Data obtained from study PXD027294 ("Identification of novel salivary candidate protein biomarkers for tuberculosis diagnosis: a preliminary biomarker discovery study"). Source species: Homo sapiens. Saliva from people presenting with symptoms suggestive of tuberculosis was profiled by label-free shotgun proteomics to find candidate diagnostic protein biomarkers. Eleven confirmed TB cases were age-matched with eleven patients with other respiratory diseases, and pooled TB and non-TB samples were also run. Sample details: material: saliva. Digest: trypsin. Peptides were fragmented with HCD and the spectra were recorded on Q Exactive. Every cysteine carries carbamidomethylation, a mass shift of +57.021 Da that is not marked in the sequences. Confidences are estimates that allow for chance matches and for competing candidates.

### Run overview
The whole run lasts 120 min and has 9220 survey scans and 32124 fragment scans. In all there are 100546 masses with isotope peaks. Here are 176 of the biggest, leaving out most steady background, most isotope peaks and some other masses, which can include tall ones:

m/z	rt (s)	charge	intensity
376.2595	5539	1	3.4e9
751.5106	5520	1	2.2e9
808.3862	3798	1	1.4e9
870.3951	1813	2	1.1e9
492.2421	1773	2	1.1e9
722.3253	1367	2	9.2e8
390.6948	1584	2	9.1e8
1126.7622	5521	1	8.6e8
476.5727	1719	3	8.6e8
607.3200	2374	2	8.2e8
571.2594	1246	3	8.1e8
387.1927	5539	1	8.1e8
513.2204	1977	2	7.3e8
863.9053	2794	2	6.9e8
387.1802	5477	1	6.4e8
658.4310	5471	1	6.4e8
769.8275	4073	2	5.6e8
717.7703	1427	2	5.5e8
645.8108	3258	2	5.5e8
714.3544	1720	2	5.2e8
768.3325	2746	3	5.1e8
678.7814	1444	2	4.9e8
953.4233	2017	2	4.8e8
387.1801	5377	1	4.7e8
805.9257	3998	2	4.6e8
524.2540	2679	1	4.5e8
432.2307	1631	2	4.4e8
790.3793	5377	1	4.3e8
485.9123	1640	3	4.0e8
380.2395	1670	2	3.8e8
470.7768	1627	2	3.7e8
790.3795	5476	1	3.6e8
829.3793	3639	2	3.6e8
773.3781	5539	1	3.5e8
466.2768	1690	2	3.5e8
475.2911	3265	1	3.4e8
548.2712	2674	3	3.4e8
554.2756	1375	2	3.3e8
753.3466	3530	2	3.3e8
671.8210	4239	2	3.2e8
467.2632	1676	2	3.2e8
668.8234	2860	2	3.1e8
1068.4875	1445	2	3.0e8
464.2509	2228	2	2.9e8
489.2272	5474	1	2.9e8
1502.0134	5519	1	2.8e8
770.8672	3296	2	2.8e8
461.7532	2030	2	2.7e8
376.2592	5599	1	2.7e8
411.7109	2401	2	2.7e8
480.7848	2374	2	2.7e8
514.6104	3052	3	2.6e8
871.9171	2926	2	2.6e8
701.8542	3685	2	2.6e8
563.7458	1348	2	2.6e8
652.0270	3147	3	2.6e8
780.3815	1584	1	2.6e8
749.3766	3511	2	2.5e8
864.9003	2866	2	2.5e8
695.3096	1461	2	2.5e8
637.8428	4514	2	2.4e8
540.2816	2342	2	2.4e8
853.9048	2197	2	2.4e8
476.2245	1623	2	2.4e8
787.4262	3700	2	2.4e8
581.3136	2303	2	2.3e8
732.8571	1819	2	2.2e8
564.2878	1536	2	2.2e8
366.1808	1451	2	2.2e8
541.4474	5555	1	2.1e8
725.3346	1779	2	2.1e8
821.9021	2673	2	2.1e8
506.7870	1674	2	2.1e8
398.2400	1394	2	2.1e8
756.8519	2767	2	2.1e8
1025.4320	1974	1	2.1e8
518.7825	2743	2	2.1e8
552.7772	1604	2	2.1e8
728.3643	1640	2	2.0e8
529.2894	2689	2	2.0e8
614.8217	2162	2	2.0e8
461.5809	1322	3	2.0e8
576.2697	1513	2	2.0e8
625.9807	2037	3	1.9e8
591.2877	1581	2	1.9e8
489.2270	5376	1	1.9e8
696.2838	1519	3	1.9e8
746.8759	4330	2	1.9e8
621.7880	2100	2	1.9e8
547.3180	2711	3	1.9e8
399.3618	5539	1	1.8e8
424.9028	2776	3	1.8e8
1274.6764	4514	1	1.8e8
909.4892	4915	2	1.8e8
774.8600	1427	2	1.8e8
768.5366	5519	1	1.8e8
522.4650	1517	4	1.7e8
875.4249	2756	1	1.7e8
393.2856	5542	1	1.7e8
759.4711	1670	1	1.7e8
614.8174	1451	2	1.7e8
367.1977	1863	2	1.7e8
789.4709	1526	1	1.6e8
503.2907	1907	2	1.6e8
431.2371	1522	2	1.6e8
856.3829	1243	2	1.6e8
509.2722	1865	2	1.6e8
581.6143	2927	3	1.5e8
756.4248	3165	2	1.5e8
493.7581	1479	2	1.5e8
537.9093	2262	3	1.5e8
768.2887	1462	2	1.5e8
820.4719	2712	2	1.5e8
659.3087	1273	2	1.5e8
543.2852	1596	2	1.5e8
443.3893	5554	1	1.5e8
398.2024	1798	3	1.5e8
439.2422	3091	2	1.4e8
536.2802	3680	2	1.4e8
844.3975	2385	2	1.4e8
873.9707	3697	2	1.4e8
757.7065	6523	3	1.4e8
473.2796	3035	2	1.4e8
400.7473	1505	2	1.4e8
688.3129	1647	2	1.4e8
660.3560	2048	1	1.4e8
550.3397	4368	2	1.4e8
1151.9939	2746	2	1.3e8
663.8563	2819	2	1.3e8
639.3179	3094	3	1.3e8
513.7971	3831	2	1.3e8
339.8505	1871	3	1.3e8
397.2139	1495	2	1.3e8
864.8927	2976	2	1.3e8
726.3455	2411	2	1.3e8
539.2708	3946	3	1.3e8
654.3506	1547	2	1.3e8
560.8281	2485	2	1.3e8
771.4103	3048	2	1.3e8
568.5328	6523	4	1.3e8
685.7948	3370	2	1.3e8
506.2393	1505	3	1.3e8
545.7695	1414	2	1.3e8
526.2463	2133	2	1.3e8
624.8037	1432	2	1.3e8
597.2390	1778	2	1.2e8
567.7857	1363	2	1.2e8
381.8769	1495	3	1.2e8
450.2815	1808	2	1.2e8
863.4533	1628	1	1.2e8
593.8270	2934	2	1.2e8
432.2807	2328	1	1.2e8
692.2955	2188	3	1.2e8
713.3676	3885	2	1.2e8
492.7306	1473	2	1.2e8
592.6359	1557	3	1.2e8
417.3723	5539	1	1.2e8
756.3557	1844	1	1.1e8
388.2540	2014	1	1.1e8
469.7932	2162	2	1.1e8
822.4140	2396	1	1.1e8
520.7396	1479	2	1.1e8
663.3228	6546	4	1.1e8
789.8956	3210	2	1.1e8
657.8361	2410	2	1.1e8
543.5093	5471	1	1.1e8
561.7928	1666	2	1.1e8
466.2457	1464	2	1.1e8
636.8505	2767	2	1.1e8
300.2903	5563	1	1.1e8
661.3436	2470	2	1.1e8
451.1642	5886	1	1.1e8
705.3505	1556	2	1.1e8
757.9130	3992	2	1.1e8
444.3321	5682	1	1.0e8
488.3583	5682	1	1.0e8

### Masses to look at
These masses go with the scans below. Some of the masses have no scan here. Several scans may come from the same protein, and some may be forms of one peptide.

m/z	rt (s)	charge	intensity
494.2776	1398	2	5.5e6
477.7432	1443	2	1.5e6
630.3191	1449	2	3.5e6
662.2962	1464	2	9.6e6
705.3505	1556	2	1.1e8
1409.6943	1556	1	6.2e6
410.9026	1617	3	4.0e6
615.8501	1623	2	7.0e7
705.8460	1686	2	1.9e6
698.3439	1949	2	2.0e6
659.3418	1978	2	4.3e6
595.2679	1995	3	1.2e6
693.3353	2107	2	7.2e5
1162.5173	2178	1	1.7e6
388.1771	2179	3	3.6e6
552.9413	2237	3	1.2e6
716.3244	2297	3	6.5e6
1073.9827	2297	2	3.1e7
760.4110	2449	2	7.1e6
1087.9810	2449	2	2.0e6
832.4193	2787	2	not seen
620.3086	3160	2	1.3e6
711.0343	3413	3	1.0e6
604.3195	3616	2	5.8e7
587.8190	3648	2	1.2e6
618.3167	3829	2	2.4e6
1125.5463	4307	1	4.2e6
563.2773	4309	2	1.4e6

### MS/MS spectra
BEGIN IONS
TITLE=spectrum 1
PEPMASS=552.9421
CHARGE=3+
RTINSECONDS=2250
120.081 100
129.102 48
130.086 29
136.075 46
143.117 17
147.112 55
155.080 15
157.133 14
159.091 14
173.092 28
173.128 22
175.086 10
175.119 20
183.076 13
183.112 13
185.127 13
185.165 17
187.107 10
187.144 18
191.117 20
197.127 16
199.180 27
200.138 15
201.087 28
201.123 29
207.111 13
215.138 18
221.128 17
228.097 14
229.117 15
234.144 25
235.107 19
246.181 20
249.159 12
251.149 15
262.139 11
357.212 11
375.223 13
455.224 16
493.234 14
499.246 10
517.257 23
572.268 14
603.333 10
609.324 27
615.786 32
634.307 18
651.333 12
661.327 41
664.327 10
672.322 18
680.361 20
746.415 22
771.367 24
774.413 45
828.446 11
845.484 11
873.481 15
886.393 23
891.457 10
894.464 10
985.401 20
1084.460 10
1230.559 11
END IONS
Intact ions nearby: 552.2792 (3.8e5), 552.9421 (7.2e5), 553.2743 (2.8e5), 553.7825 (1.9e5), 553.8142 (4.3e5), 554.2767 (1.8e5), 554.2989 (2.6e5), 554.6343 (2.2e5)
Matched peaks: 147.112 y1 +K; 246.181 y2 +V; 375.223 y3 +E; 634.307 y6 +GSD; 771.367 y7 +H; 886.393 y8 +D; 493.234 y9++ +V; 572.268 y11++ +SA; 1230.559 y12 +S; 615.786 y12++; 672.322 y13++ +L; 201.087 b2 +EA; 129.102 y1-H2O; 130.086 y1-NH3; 357.212 y3-H2O; 183.076 b2-H2O; 173.092 a2
Best match: EALLSSAVDHGSDEVK
Confidence: very strong, 99%

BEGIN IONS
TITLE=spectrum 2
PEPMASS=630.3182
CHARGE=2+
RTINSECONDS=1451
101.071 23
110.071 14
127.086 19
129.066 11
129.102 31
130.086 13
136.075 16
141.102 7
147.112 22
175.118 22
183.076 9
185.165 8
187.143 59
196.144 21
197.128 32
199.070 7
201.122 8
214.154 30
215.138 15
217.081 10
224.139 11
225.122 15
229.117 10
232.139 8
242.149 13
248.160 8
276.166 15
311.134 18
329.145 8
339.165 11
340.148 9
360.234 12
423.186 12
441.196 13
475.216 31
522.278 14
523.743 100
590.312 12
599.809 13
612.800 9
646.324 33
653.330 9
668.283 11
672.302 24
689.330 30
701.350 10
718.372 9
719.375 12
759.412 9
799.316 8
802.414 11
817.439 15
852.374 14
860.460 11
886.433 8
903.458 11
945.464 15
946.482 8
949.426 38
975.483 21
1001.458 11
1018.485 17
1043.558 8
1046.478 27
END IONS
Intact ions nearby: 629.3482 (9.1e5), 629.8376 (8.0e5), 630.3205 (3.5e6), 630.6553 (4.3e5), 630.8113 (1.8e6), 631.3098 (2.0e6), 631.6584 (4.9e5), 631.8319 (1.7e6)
Matched peaks: 175.118 y1 +R; 232.139 y2 +G; 689.330 y6; 802.414 y7 +L; 903.458 y8 +T; 1018.485 y9 +D; 242.149 b2 +QL; 672.302 y6-NH3; 886.433 y8-NH3; 1001.458 y9-NH3; 224.139 b2-H2O; 225.122 b2-NH3; 339.165 b3-H2O; 340.148 b3-NH3; 441.196 b4-NH3; 101.071 a1; 214.154 a2
Best match: QLDTLGNDK[Carbamyl]GR
Confidence: very weak, 35%

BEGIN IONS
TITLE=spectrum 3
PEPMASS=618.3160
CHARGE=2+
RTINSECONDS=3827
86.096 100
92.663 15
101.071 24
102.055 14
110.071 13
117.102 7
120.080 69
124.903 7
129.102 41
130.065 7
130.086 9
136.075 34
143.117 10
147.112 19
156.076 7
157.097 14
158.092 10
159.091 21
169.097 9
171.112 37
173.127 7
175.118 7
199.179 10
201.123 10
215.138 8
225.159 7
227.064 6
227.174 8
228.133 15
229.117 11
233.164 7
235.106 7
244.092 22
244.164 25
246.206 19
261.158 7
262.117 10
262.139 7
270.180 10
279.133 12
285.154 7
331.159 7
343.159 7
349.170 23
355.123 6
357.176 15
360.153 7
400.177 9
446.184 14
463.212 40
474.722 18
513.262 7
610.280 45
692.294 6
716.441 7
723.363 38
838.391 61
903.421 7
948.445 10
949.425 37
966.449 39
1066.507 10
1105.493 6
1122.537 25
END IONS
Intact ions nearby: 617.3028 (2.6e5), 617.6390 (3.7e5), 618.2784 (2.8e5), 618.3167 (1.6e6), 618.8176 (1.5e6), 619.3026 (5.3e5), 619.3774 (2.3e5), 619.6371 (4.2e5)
Matched peaks: 147.112 y1 +K; 262.139 y2 +S[Formyl]; 349.170 y3 +S; 463.212 y4 +N; 610.280 y5 +F; 723.363 y6 +L; 838.391 y7 +D; 966.449 y8 +Q; 1122.537 y10 +GV; 171.112 b2 +LG; 270.180 b3 +V; 513.262 b5 +QD; 129.102 y1-H2O; 130.086 y1-NH3; 331.159 y3-H2O; 446.184 y4-NH3; 948.445 y8-H2O; 949.425 y8-NH3; 474.722 y8-H2O++; 143.117 a2; 157.097 internal-GV; 201.123 internal-DL-CO; 228.133 internal-VQ; 229.117 internal-DL; 233.164 internal-LF-CO; 244.092 internal-QD; 261.158 internal-LF; 262.117 internal-FN; 285.154 internal-GVQ; 343.159 internal-VQD; 357.176 internal-QDL; 86.096 immonium L/I; 101.071 immonium Q; 120.080 immonium F
Best match: LGVQDLFNSS[Formyl]K
Confidence: strong, 85%
Competing matches: LGVQDLFNS[Formyl]SK - very weak, 5%
Too few site-determining ions to place the modification firmly.

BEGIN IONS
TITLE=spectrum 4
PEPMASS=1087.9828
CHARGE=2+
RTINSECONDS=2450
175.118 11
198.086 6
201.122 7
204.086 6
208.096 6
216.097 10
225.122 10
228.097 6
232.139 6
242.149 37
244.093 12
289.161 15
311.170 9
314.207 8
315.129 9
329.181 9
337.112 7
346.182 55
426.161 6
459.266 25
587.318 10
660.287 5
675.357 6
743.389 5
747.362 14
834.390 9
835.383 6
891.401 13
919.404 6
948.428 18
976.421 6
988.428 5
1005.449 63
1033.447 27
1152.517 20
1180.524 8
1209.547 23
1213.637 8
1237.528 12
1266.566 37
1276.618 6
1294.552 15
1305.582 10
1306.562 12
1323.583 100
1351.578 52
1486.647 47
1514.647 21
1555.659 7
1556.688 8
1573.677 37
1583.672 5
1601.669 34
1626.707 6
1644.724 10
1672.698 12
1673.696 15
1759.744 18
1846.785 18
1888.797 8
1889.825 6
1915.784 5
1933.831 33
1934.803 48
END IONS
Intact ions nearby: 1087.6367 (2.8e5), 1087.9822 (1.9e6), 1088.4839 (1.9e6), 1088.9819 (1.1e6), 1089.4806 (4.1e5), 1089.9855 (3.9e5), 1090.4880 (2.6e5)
Matched peaks: -
Best match: unknown

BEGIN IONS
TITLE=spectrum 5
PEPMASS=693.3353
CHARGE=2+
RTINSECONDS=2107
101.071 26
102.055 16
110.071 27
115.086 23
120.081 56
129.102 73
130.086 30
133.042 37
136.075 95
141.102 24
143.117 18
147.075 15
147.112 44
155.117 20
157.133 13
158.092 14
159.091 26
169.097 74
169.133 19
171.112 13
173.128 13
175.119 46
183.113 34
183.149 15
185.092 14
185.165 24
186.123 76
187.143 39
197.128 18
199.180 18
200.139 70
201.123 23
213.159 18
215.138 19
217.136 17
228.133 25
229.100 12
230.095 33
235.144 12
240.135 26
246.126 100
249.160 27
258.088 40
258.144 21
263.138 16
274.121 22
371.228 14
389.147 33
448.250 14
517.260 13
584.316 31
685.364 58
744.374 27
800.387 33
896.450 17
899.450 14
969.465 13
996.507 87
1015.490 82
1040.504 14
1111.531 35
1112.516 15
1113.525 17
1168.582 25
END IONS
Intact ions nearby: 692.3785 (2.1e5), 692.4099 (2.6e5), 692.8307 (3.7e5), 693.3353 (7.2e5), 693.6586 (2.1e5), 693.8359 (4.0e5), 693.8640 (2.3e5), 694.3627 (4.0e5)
Matched peaks: 175.119 y1 +R; 584.316 y5; 685.364 y6 +T; 800.387 y7 +D; 899.450 y8 +V; 996.507 y9 +P; 1111.531 y10 +D; 274.121 b2 +CL; 389.147 b3 +D; 158.092 y1-NH3; 133.042 a1; 246.126 a2
Best match: CLDPVDTPNPTR isolated at M+1
Confidence: strong, 90%

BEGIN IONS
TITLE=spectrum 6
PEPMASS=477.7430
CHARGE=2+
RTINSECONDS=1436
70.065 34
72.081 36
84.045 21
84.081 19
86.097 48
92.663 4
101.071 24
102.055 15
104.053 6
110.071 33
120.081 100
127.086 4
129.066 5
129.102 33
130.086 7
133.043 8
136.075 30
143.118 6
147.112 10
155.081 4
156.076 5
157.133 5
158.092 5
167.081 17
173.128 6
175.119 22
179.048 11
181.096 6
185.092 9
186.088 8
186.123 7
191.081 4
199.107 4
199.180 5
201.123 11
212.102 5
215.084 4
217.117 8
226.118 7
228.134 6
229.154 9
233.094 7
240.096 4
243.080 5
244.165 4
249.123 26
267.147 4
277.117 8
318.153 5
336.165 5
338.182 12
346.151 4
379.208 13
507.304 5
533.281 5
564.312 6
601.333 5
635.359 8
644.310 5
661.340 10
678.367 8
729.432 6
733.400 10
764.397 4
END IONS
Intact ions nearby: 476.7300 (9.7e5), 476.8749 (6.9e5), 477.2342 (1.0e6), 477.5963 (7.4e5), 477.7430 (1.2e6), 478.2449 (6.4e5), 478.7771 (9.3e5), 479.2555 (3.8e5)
Matched peaks: -
Best match: no reliable match

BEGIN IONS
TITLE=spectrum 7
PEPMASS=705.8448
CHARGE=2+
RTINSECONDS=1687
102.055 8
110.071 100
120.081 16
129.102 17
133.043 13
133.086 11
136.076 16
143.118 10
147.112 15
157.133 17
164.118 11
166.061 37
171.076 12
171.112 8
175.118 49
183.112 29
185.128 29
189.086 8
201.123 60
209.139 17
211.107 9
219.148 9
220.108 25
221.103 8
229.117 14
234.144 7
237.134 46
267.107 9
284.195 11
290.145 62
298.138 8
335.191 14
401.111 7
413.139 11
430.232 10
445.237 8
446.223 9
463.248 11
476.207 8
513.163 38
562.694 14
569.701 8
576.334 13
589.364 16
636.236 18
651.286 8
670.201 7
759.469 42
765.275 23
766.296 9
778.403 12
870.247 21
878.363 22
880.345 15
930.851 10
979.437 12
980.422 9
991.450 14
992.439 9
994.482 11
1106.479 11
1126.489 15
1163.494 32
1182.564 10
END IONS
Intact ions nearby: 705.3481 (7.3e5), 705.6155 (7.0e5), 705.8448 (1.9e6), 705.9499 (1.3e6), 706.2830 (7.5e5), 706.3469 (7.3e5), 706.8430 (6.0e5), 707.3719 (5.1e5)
Matched peaks: 147.112 y1 +K; 234.144 y2 +S; 335.191 y3 +T; 463.248 y4 +Q; 576.334 y5 +I; 778.403 y7 +AM; 994.482 y9 +N[Deamidated]T; 1182.564 y11 +ST; 229.117 b2 +EV; 129.102 y1-H2O; 445.237 y4-H2O; 446.223 y4-NH3; 211.107 b2-H2O; 298.138 b3-H2O; 102.055 a1; 201.123 a2
Best match: EVSTN[Deamidated]TAMIQTSK
Confidence: strong, 95%

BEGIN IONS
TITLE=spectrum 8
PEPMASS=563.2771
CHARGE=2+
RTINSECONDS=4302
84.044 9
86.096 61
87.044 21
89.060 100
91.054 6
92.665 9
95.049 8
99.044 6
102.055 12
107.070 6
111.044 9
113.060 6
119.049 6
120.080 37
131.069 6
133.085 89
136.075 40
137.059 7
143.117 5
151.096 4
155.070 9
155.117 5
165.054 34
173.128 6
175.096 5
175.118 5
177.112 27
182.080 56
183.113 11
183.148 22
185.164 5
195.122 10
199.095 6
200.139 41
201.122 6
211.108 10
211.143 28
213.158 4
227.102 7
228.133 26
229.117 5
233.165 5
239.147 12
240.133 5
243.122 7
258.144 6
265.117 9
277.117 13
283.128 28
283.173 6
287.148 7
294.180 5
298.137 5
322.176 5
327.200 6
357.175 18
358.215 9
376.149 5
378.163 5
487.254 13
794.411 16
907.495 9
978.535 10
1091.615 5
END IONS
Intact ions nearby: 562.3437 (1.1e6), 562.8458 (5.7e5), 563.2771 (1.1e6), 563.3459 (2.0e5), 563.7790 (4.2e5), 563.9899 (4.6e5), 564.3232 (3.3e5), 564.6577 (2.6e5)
Matched peaks: 182.080 y1 +Y; 283.128 y2 +T; 228.133 b2 +NL; 357.175 b3 +E; 265.117 y2-H2O; 211.108 b2-NH3; 200.139 a2; 358.215 internal-PLF; 487.254 internal-EPLF; 84.044 immonium E-H2O; 86.096 immonium L/I; 102.055 immonium E; 120.080 immonium F; 136.075 immonium Y
Best match: NLEPLFETY
Confidence: strong, 95%

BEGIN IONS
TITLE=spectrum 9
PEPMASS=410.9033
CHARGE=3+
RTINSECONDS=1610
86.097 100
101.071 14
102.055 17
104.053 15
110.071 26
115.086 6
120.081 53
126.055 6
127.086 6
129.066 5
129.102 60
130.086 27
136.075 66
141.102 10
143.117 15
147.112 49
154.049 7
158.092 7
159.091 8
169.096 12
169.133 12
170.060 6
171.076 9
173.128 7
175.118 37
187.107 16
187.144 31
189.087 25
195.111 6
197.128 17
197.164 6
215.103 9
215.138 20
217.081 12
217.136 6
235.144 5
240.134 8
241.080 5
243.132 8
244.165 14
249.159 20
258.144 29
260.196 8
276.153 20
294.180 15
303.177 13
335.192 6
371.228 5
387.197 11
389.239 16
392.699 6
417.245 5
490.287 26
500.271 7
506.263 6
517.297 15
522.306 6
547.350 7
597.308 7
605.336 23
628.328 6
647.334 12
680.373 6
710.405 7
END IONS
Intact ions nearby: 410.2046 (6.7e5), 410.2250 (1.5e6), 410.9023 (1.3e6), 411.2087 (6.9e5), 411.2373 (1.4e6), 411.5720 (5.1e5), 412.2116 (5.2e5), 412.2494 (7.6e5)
Matched peaks: 147.112 y1 +K; 276.153 y2 +E; 389.239 y3 +L; 490.287 y4 +T; 371.228 b3 +KIE; 500.271 b4 +E; 628.328 b5 +Q; 129.102 y1-H2O; 130.086 y1-NH3; 258.144 y2-H2O; 86.097 immonium L/I; 101.071 immonium Q; 102.055 immonium E
Best match: KIEEQLTLEK
Confidence: very strong, 99%

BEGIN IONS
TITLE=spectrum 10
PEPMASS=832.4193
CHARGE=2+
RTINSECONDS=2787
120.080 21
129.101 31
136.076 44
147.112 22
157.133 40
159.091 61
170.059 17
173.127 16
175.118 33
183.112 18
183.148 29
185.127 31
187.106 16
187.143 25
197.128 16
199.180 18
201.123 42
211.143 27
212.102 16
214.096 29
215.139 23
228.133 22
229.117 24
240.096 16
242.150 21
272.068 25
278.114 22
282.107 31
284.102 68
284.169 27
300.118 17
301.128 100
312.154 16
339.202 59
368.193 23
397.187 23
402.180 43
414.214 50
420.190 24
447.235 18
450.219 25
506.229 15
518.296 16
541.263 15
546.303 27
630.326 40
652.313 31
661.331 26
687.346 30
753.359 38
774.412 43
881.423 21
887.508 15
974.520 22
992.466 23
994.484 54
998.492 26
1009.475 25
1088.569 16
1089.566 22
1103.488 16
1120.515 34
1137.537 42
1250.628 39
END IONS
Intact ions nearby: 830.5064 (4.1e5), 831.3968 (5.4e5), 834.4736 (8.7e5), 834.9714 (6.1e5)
Matched peaks: 147.112 y1 +K; 450.219 y4 +TS[Formyl]S; 652.313 y6 +TT; 753.359 y7 +T; 881.423 y8 +Q; 1009.475 y9 +Q; 1137.537 y10 +Q; 1250.628 y11 +L; 301.128 b2 +WN; 414.214 b3 +L; 129.101 y1-H2O; 1120.515 y10-NH3; 284.102 b2-NH3; 397.187 b3-NH3; 159.091 immonium W
Best match: WNLLQQQTTTTS[Formyl]SK
Confidence: very weak, 35%
Competing matches: WNLLQQQTTTTSS[Formyl]K - very weak, 35%; WNLLQQQTTTT[Formyl]SSK - very weak, 20%
Too few site-determining ions to place the modification firmly.

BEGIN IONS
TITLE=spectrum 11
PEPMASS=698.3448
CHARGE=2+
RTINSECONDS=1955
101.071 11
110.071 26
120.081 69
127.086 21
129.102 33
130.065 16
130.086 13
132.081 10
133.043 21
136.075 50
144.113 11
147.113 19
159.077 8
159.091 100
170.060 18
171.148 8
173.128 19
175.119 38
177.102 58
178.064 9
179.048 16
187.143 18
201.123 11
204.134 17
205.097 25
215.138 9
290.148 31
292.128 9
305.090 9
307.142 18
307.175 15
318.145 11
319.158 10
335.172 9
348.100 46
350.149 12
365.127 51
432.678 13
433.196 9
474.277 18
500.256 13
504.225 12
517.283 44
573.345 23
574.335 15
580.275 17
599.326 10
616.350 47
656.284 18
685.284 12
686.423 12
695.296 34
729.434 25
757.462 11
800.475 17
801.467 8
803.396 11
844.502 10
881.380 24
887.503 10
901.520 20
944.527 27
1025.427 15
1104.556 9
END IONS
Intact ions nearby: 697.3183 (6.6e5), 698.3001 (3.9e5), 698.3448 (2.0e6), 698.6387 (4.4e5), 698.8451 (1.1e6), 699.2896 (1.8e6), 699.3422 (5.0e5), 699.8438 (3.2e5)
Matched peaks: 175.119 y1 +R; 517.283 y5; 616.350 y6 +V; 729.434 y7 +I; 800.475 y8 +A; 887.503 y9 +S; 944.527 y10 +G; 1104.556 y11 +C; 205.097 b2 +GF; 292.128 b3 +S; 500.256 y5-NH3; 599.326 y6-NH3; 177.102 a2; 305.090 internal-SCG; 120.081 immonium F; 133.043 immonium C(cam)
Best match: GFSCGSAIVGGGK[Carbamyl]R
Confidence: strong, 85%

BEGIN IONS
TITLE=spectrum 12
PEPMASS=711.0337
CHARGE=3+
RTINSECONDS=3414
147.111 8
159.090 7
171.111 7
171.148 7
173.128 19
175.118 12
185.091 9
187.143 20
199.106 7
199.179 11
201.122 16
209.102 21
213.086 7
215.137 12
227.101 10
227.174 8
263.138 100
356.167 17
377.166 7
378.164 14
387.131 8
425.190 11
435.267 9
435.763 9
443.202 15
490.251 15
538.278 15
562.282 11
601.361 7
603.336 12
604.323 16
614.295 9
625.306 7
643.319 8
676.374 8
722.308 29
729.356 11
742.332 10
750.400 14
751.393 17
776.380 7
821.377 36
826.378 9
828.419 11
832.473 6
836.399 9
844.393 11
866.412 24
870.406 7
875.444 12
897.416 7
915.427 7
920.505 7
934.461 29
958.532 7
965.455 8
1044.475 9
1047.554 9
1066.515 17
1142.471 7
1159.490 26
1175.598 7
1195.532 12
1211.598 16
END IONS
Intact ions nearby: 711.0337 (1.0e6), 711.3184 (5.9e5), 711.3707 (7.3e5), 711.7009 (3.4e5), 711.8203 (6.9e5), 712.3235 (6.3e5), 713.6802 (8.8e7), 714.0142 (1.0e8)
Matched peaks: 147.111 y1 +K; 562.282 y5; 722.308 y6 +C; 821.377 y7 +V; 934.461 y8 +L; 1047.554 y9 +L; 1175.598 y10 +Q; 215.137 b2 +TL; 729.356 b6; 828.419 b7 +V; 201.122 y2-NH3; 643.319 y11-H2O++; 1066.515 b9-H2O; 187.143 a2; 387.131 internal-PEC
Best match: TLKPECVQQLLVCSQEAK
Confidence: very strong, 99%

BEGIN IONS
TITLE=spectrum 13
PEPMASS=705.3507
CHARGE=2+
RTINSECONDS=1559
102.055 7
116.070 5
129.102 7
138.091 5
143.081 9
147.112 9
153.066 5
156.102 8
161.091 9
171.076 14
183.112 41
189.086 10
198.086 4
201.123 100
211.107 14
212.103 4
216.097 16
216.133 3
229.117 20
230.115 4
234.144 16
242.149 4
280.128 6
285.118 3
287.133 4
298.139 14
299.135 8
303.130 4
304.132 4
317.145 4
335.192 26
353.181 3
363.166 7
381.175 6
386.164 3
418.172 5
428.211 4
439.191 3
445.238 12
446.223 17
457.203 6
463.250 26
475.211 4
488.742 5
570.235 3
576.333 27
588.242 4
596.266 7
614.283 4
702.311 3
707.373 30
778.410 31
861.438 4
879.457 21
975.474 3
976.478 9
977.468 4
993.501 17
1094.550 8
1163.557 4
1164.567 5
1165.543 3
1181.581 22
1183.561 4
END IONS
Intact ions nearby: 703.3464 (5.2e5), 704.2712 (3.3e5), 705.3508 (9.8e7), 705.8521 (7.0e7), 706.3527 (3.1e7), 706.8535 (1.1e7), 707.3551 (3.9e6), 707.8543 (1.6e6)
Relative to scan 7, the neutral mass is about 0.99 Da lighter. The peaks in common include that scan's b2, y1, y2, y3, y4, y5 and y7. Shifted by that mass: scan 7's y9 to 993.501, y11 to 1181.581.
Matched peaks: 147.112 y1 +K; 234.144 y2 +S; 335.192 y3 +T; 463.250 y4 +Q; 576.333 y5 +I; 707.373 y6 +M; 778.410 y7 +A; 879.457 y8 +T; 993.501 y9 +N; 1094.550 y10 +T; 1181.581 y11 +S; 229.117 b2 +EV; 129.102 y1-H2O; 216.133 y2-H2O; 445.238 y4-H2O; 446.223 y4-NH3; 976.478 y9-NH3; 488.742 y9-NH3++; 211.107 b2-H2O; 298.139 b3-H2O; 102.055 a1; 201.123 a2; 161.091 internal-ST-CO; 171.076 internal-ST-H2O; 189.086 internal-ST; 198.086 internal-TN-H2O; 212.103 internal-QT-H2O; 216.097 internal-TN; 230.115 internal-QT; 242.149 internal-IQ; 285.118 internal-STN-H2O; 287.133 internal-NTA; 299.135 internal-TNT-H2O; 303.130 internal-STN; 304.132 internal-TAM; 317.145 internal-TNT; 418.172 internal-NTAM
Best match: EVSTNTAMIQTSK
Confidence: very strong, 99%

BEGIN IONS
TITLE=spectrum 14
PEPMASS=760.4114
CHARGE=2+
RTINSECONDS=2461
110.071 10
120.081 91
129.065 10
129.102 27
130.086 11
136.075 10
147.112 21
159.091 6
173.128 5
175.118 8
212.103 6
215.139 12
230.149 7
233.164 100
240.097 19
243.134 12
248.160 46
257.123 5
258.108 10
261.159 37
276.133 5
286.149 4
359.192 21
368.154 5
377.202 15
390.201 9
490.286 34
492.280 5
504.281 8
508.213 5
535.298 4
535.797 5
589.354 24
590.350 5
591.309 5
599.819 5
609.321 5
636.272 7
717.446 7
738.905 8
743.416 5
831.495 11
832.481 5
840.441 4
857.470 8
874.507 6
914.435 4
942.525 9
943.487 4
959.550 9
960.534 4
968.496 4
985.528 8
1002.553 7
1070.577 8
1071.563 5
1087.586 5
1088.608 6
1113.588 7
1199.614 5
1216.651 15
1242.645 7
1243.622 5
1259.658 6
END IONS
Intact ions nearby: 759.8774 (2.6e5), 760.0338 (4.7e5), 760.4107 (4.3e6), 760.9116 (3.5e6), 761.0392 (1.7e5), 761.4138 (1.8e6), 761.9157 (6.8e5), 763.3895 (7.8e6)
Matched peaks: -
Best match: no reliable match

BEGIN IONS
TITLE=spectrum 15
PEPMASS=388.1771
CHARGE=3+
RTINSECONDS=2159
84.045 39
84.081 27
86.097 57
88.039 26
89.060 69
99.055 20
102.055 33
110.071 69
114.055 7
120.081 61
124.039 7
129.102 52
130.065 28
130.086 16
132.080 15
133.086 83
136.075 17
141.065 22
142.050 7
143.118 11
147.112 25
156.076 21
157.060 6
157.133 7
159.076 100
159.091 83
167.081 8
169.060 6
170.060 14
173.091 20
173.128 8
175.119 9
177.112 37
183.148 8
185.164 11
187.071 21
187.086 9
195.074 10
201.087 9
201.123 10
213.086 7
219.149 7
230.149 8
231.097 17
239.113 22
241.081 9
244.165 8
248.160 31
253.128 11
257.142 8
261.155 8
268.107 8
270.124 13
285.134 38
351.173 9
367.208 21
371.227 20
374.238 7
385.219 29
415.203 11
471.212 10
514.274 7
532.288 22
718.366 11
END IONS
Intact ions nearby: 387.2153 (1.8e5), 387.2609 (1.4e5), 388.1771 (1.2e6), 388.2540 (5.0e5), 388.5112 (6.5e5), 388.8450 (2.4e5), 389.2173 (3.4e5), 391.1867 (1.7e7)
Matched peaks: 147.112 y1 +K; 248.160 y2 +T; 385.219 y3 +H; 532.288 y4 +F; 718.366 y5 +W; 187.071 b2 +DA; 129.102 y1-H2O; 130.086 y1-NH3; 230.149 y2-H2O; 367.208 y3-H2O; 514.274 y4-H2O; 351.173 y5-NH3++; 415.203 y6-H2O++; 169.060 b2-H2O; 88.039 a1; 159.076 a2; 471.212 internal-WFH; 84.045 immonium E-H2O; 84.081 immonium K-NH3; 102.055 immonium E; 110.071 immonium H; 120.081 immonium F; 159.091 immonium W
Best match: DAEEWFHTK
Confidence: very strong, 99%

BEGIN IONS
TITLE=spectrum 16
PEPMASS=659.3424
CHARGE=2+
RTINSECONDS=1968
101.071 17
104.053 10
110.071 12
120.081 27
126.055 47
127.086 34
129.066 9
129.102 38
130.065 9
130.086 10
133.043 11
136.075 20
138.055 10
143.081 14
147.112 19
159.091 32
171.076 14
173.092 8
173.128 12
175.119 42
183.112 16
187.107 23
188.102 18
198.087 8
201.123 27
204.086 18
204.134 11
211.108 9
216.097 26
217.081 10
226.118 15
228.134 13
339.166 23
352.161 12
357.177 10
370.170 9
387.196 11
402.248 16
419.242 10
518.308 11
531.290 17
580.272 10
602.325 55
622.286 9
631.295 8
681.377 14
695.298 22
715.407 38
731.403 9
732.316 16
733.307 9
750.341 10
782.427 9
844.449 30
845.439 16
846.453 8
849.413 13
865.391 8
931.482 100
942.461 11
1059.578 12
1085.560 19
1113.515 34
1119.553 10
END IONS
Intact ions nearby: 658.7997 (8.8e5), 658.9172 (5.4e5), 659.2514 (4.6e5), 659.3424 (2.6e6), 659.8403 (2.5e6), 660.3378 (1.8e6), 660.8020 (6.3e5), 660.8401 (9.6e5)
Matched peaks: 175.119 y1 +R; 402.248 y3 +LN; 531.290 y4 +E; 602.325 y5 +A; 715.407 y6 +I; 844.449 y7 +E; 931.482 y8 +S; 216.097 b2 +NT; 387.196 b3 +K[Carbamyl]; 1085.560 y9-NH3; 198.087 b2-H2O; 370.170 b3-NH3; 188.102 a2; 339.166 internal-ELN-H2O; 357.177 internal-ELN
Best match: NTK[Carbamyl]SEIAELNR
Confidence: strong, 90%

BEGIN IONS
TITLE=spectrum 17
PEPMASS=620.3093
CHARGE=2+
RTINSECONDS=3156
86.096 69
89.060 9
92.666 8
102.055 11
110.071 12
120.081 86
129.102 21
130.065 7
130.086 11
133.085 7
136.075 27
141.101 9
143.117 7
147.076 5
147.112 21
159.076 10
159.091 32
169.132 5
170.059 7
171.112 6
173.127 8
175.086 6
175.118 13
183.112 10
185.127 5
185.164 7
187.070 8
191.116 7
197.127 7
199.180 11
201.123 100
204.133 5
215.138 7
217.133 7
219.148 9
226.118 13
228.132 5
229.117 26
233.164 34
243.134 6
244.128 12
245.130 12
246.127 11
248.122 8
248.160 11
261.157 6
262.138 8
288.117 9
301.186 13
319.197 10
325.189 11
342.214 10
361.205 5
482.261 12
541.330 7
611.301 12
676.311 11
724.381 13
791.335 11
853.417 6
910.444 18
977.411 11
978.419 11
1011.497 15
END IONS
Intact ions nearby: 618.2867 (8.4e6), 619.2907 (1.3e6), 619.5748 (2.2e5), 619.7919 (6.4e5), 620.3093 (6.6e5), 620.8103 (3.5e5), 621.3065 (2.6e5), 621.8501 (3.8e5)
Matched peaks: 147.112 y1 +K; 248.160 y2 +T; 319.197 y3 +A; 482.261 y4 +Y; 611.301 y5 +E; 724.381 y6 +L; 853.417 y7 +E; 910.444 y8 +G; 1011.497 y9 +T; 229.117 b2 +DL; 129.102 y1-H2O; 130.086 y1-NH3; 301.186 y3-H2O; 201.123 a2; 288.117 internal-TGE; 86.096 immonium L/I; 102.055 immonium E; 136.075 immonium Y
Best match: DLTGELEYATK
Confidence: very strong, 99%

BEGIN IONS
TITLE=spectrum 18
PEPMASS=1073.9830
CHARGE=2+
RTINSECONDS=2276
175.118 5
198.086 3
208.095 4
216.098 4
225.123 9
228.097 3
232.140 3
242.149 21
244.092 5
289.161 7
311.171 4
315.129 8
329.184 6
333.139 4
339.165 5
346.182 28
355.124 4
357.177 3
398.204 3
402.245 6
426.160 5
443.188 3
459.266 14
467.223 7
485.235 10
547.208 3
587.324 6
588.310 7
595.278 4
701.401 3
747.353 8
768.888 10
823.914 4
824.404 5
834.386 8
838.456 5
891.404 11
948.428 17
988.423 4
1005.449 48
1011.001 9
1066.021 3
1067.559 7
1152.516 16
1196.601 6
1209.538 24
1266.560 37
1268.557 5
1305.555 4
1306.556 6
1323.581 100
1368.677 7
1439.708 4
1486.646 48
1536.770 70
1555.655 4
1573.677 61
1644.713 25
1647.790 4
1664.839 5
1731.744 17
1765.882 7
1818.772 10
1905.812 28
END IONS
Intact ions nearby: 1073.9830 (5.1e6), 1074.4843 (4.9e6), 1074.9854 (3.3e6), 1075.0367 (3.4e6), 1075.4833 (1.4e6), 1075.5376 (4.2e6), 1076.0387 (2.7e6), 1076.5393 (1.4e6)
Matched peaks: 175.118 y1 +R; 232.140 y2 +G; 289.161 y3 +G; 346.182 y4 +G; 459.266 y5 +L; 587.324 y6 +Q; 747.353 y7 +C; 834.386 y8 +S; 891.404 y9 +G; 948.428 y10 +G; 1005.449 y11 +G; 1152.516 y12 +F; 1209.538 y13 +G; 1266.560 y14 +G; 1323.581 y15 +G; 1486.646 y16 +Y; 1573.677 y17 +S; 1644.713 y18 +A; 1731.744 y19 +S; 1818.772 y20 +S; 1905.812 y21 +S; 242.149 b2 +LQ; 329.184 b3 +S; 988.423 y11-NH3; 1306.556 y15-NH3; 1555.655 y17-H2O; 225.123 b2-NH3; 311.171 b3-H2O; 398.204 b4-H2O; 485.235 b5-H2O; 198.086 internal-QS-H2O; 216.098 internal-QS; 333.139 internal-SSSA
Best match: LQSSSASYGGGFGGGSCQLGGGR
Confidence: very strong, 99%

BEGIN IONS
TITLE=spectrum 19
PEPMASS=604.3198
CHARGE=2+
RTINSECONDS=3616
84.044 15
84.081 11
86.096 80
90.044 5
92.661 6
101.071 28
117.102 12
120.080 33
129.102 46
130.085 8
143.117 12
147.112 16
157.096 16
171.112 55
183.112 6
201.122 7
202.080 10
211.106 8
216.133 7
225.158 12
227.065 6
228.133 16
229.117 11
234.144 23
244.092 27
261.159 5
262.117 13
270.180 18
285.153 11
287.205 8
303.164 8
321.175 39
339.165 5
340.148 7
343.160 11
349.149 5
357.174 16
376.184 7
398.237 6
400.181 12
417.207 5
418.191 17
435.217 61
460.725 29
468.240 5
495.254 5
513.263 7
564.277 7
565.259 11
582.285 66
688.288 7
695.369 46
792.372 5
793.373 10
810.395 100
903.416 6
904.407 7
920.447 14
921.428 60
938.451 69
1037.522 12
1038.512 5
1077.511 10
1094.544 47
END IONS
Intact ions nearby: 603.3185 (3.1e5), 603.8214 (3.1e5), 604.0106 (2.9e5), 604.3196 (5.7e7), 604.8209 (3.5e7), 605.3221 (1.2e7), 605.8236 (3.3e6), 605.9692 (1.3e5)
Relative to scan 3, this peptide measures about 27.99 Da lighter. The peaks in common include that scan's b2, b3, b5 and y1. Shifted by that mass: scan 3's y2 to 234.144, y3 to 321.175, y4 to 435.217, y5 to 582.285, y6 to 695.369.
Matched peaks: 147.112 y1 +K; 234.144 y2 +S; 321.175 y3 +S; 435.217 y4 +N; 582.285 y5 +F; 695.369 y6 +L; 810.395 y7 +D; 938.451 y8 +Q; 1037.522 y9 +V; 1094.544 y10 +G; 171.112 b2 +LG; 270.180 b3 +V; 398.237 b4 +Q; 513.263 b5 +D; 129.102 y1-H2O; 130.085 y1-NH3; 216.133 y2-H2O; 303.164 y3-H2O; 417.207 y4-H2O; 418.191 y4-NH3; 564.277 y5-H2O; 565.259 y5-NH3; 793.373 y7-NH3; 920.447 y8-H2O; 921.428 y8-NH3; 460.725 y8-H2O++; 1077.511 y10-NH3; 495.254 b5-H2O; 143.117 a2; 157.096 internal-GV; 201.122 internal-DL-CO; 202.080 internal-NS; 228.133 internal-VQ; 229.117 internal-DL; 244.092 internal-QD; 261.159 internal-LF; 262.117 internal-FN; 285.153 internal-GVQ; 343.160 internal-VQD; 349.149 internal-FNS; 357.174 internal-QDL; 376.184 internal-DLF; 400.181 internal-GVQD; 84.044 immonium Q-NH3; 84.081 immonium K-NH3; 86.096 immonium L/I; 101.071 immonium Q; 120.080 immonium F
Best match: LGVQDLFNSSK
Confidence: very strong, 99%

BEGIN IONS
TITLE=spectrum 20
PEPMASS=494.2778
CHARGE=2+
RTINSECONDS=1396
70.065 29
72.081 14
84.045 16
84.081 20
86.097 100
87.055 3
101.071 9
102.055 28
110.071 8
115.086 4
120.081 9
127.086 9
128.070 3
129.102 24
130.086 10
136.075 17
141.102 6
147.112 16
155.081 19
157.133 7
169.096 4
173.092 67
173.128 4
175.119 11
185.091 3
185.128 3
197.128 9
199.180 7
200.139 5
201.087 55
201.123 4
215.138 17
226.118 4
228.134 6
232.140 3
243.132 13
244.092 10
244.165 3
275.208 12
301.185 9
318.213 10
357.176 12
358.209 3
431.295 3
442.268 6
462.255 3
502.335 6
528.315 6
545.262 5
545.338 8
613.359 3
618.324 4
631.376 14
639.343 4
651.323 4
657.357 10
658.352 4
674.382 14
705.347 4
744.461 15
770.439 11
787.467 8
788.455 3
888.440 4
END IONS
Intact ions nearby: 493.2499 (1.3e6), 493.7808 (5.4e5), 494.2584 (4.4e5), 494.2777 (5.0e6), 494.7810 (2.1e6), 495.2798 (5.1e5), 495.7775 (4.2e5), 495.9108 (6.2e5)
Matched peaks: 147.112 y1 +K; 318.213 y2 +K[Carbamyl]; 431.295 y3 +I; 545.338 y4 +N; 674.382 y5 +E; 787.467 y6 +I; 201.087 b2 +AE; 129.102 y1-H2O; 130.086 y1-NH3; 301.185 y2-NH3; 528.315 y4-NH3; 657.357 y5-NH3; 770.439 y6-NH3; 173.092 a2; 200.139 internal-NI-CO; 215.138 internal-EI-CO; 228.134 internal-NI; 243.132 internal-EI; 244.092 internal-EN; 357.176 internal-IEN; 84.045 immonium E-H2O; 84.081 immonium K-NH3; 86.097 immonium L/I; 87.055 immonium N; 102.055 immonium E
Best match: AEIENIK[Carbamyl]K
Confidence: strong, 90%

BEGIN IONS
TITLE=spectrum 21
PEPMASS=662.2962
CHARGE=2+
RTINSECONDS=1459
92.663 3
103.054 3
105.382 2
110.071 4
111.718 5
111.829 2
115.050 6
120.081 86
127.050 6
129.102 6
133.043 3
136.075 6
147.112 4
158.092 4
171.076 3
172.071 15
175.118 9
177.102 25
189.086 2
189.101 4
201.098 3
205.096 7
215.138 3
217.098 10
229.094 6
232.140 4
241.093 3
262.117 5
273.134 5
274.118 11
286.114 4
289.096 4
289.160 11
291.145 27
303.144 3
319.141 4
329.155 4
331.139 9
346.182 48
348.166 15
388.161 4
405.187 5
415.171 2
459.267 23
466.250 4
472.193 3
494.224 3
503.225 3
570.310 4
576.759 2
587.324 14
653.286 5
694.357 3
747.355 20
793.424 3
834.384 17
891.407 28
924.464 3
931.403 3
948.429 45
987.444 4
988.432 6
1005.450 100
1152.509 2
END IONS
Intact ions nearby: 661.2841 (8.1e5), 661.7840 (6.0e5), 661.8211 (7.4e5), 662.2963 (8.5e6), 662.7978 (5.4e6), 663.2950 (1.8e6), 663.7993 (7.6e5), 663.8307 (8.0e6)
Relative to scan 18, this peptide measures about 823.37 Da lighter. Shared peaks include that scan's y5, y6, y7, y8, y9, y10, y11 and y12.
Matched peaks: 175.118 y1 +R; 232.140 y2 +G; 289.160 y3 +G; 346.182 y4 +G; 459.267 y5 +L; 587.324 y6 +Q; 747.355 y7 +C; 834.384 y8 +S; 891.407 y9 +G; 948.429 y10 +G; 1005.450 y11 +G; 503.225 y11++; 1152.509 y12 +F; 576.759 y12++; 115.050 b2 +GG; 172.071 b3 +G; 319.141 b4 +F; 158.092 y1-NH3; 329.155 y4-NH3; 931.403 y10-NH3; 987.444 y11-H2O; 988.432 y11-NH3; 494.224 y11-H2O++; 415.171 b6-H2O; 472.193 b7-H2O; 291.145 a4; 653.286 prec-H2O++; 177.102 internal-GF-CO; 205.096 internal-GF; 262.117 internal-GGF; 289.096 internal-CQ; 120.081 immonium F; 133.043 immonium C(cam)
Best match: GGGFGGGSCQLGGGR
Confidence: very strong, 99%

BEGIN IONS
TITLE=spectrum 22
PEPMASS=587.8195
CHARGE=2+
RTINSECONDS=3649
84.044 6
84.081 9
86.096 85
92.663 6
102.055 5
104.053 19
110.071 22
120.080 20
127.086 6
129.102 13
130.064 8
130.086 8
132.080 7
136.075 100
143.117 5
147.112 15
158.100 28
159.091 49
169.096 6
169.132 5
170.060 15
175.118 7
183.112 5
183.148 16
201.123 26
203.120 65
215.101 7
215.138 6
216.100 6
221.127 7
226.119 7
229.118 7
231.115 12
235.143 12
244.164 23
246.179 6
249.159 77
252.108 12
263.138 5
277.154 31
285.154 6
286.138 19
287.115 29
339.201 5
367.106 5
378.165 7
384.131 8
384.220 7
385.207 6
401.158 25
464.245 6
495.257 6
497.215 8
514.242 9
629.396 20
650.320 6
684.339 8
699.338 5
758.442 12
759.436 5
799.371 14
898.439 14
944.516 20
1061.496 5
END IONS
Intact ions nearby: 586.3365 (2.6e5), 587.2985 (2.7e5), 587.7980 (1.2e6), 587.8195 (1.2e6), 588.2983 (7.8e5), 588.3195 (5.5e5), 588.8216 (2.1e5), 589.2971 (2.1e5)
Matched peaks: 147.112 y1 +K; 246.179 y2 +V; 629.396 y6; 758.442 y7 +E; 944.516 y8 +W; 231.115 b2 +MV; 129.102 y1-H2O; 130.086 y1-NH3; 464.245 y8-NH3++; 203.120 a2; 285.154 internal-GLN; 384.220 internal-GLNV; 84.044 immonium E-H2O; 84.081 immonium K-NH3; 86.096 immonium L/I; 102.055 immonium E; 104.053 immonium M; 159.091 immonium W
Best match: MVWEGLNVVK
Confidence: strong, 85%

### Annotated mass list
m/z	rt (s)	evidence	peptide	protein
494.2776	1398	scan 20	AEIENIK[Carbamyl]K	KRT4 (or a close relative), a contaminant
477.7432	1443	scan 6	unknown	-
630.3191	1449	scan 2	QLDTLGNDK[Carbamyl]GR (only a guess)	KRT4 (or a close relative), a contaminant, if the peptide is right
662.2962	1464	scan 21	GGGFGGGSCQLGGGR	KRT13 (or a close relative), a contaminant
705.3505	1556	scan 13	EVSTNTAMIQTSK	KRT13 (or a close relative), a contaminant
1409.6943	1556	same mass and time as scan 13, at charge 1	EVSTNTAMIQTSK	KRT13 (or a close relative), a contaminant
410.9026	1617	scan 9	KIEEQLTLEK	SERPINB1
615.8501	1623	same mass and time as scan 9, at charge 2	KIEEQLTLEK	SERPINB1
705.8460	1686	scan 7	EVSTN[Deamidated]TAMIQTSK	KRT13 (or a close relative), a contaminant
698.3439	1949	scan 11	GFSCGSAIVGGGK[Carbamyl]R	KRT4 (or a close relative), a contaminant
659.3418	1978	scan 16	NTK[Carbamyl]SEIAELNR	KRT4 (or a close relative), a contaminant
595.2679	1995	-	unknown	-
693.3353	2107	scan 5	CLDPVDTPNPTR isolated at M+1	SLPI
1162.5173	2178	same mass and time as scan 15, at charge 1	DAEEWFHTK	KRT13 (or a close relative), a contaminant
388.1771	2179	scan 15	DAEEWFHTK	KRT13 (or a close relative), a contaminant
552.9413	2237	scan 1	EALLSSAVDHGSDEVK	CCT2
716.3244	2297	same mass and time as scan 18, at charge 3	LQSSSASYGGGFGGGSCQLGGGR	KRT13 (or a close relative), a contaminant
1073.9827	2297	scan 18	LQSSSASYGGGFGGGSCQLGGGR	KRT13 (or a close relative), a contaminant
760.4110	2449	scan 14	unknown	-
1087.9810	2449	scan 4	unknown	-
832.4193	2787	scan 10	WNLLQQQTTTTS[Formyl]SK (site uncertain)	KRT4 (or a close relative), a contaminant
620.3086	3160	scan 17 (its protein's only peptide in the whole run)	DLTGELEYATK	PITHD1 (rests on one peptide)
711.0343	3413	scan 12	TLKPECVQQLLVCSQEAK	CDA
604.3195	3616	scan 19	LGVQDLFNSSK	SERPINB1
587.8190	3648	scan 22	MVWEGLNVVK	NME1 (or a close relative)
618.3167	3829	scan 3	LGVQDLFNSS[Formyl]K (site uncertain)	SERPINB1
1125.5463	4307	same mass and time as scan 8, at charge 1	NLEPLFETY	KRT4 (or a close relative), a contaminant
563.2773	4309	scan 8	NLEPLFETY	KRT4 (or a close relative), a contaminant

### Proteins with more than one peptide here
- Scans 3, 9 and 19: 2 peptides of Leukocyte elastase inhibitor (SERPINB1, P30740). These scans cover residues 245-254 and 291-301 of its 379 residues.
- Scans 7, 13, 15, 18 and 21: 4 peptides of Keratin, type I cytoskeletal 13 (KRT13, P13646), a common contaminant. These scans cover residues 5-27, 291-299 and 306-318 of its 458 residues.
- Scans 8, 10, 11, 16 and 20: 5 peptides of Keratin, type II cytoskeletal 4 (KRT4, P19013), a common contaminant. These scans cover residues 14-27, 169-191, 350-360 and 367-374 of its 520 residues. Scan 2 may belong here too.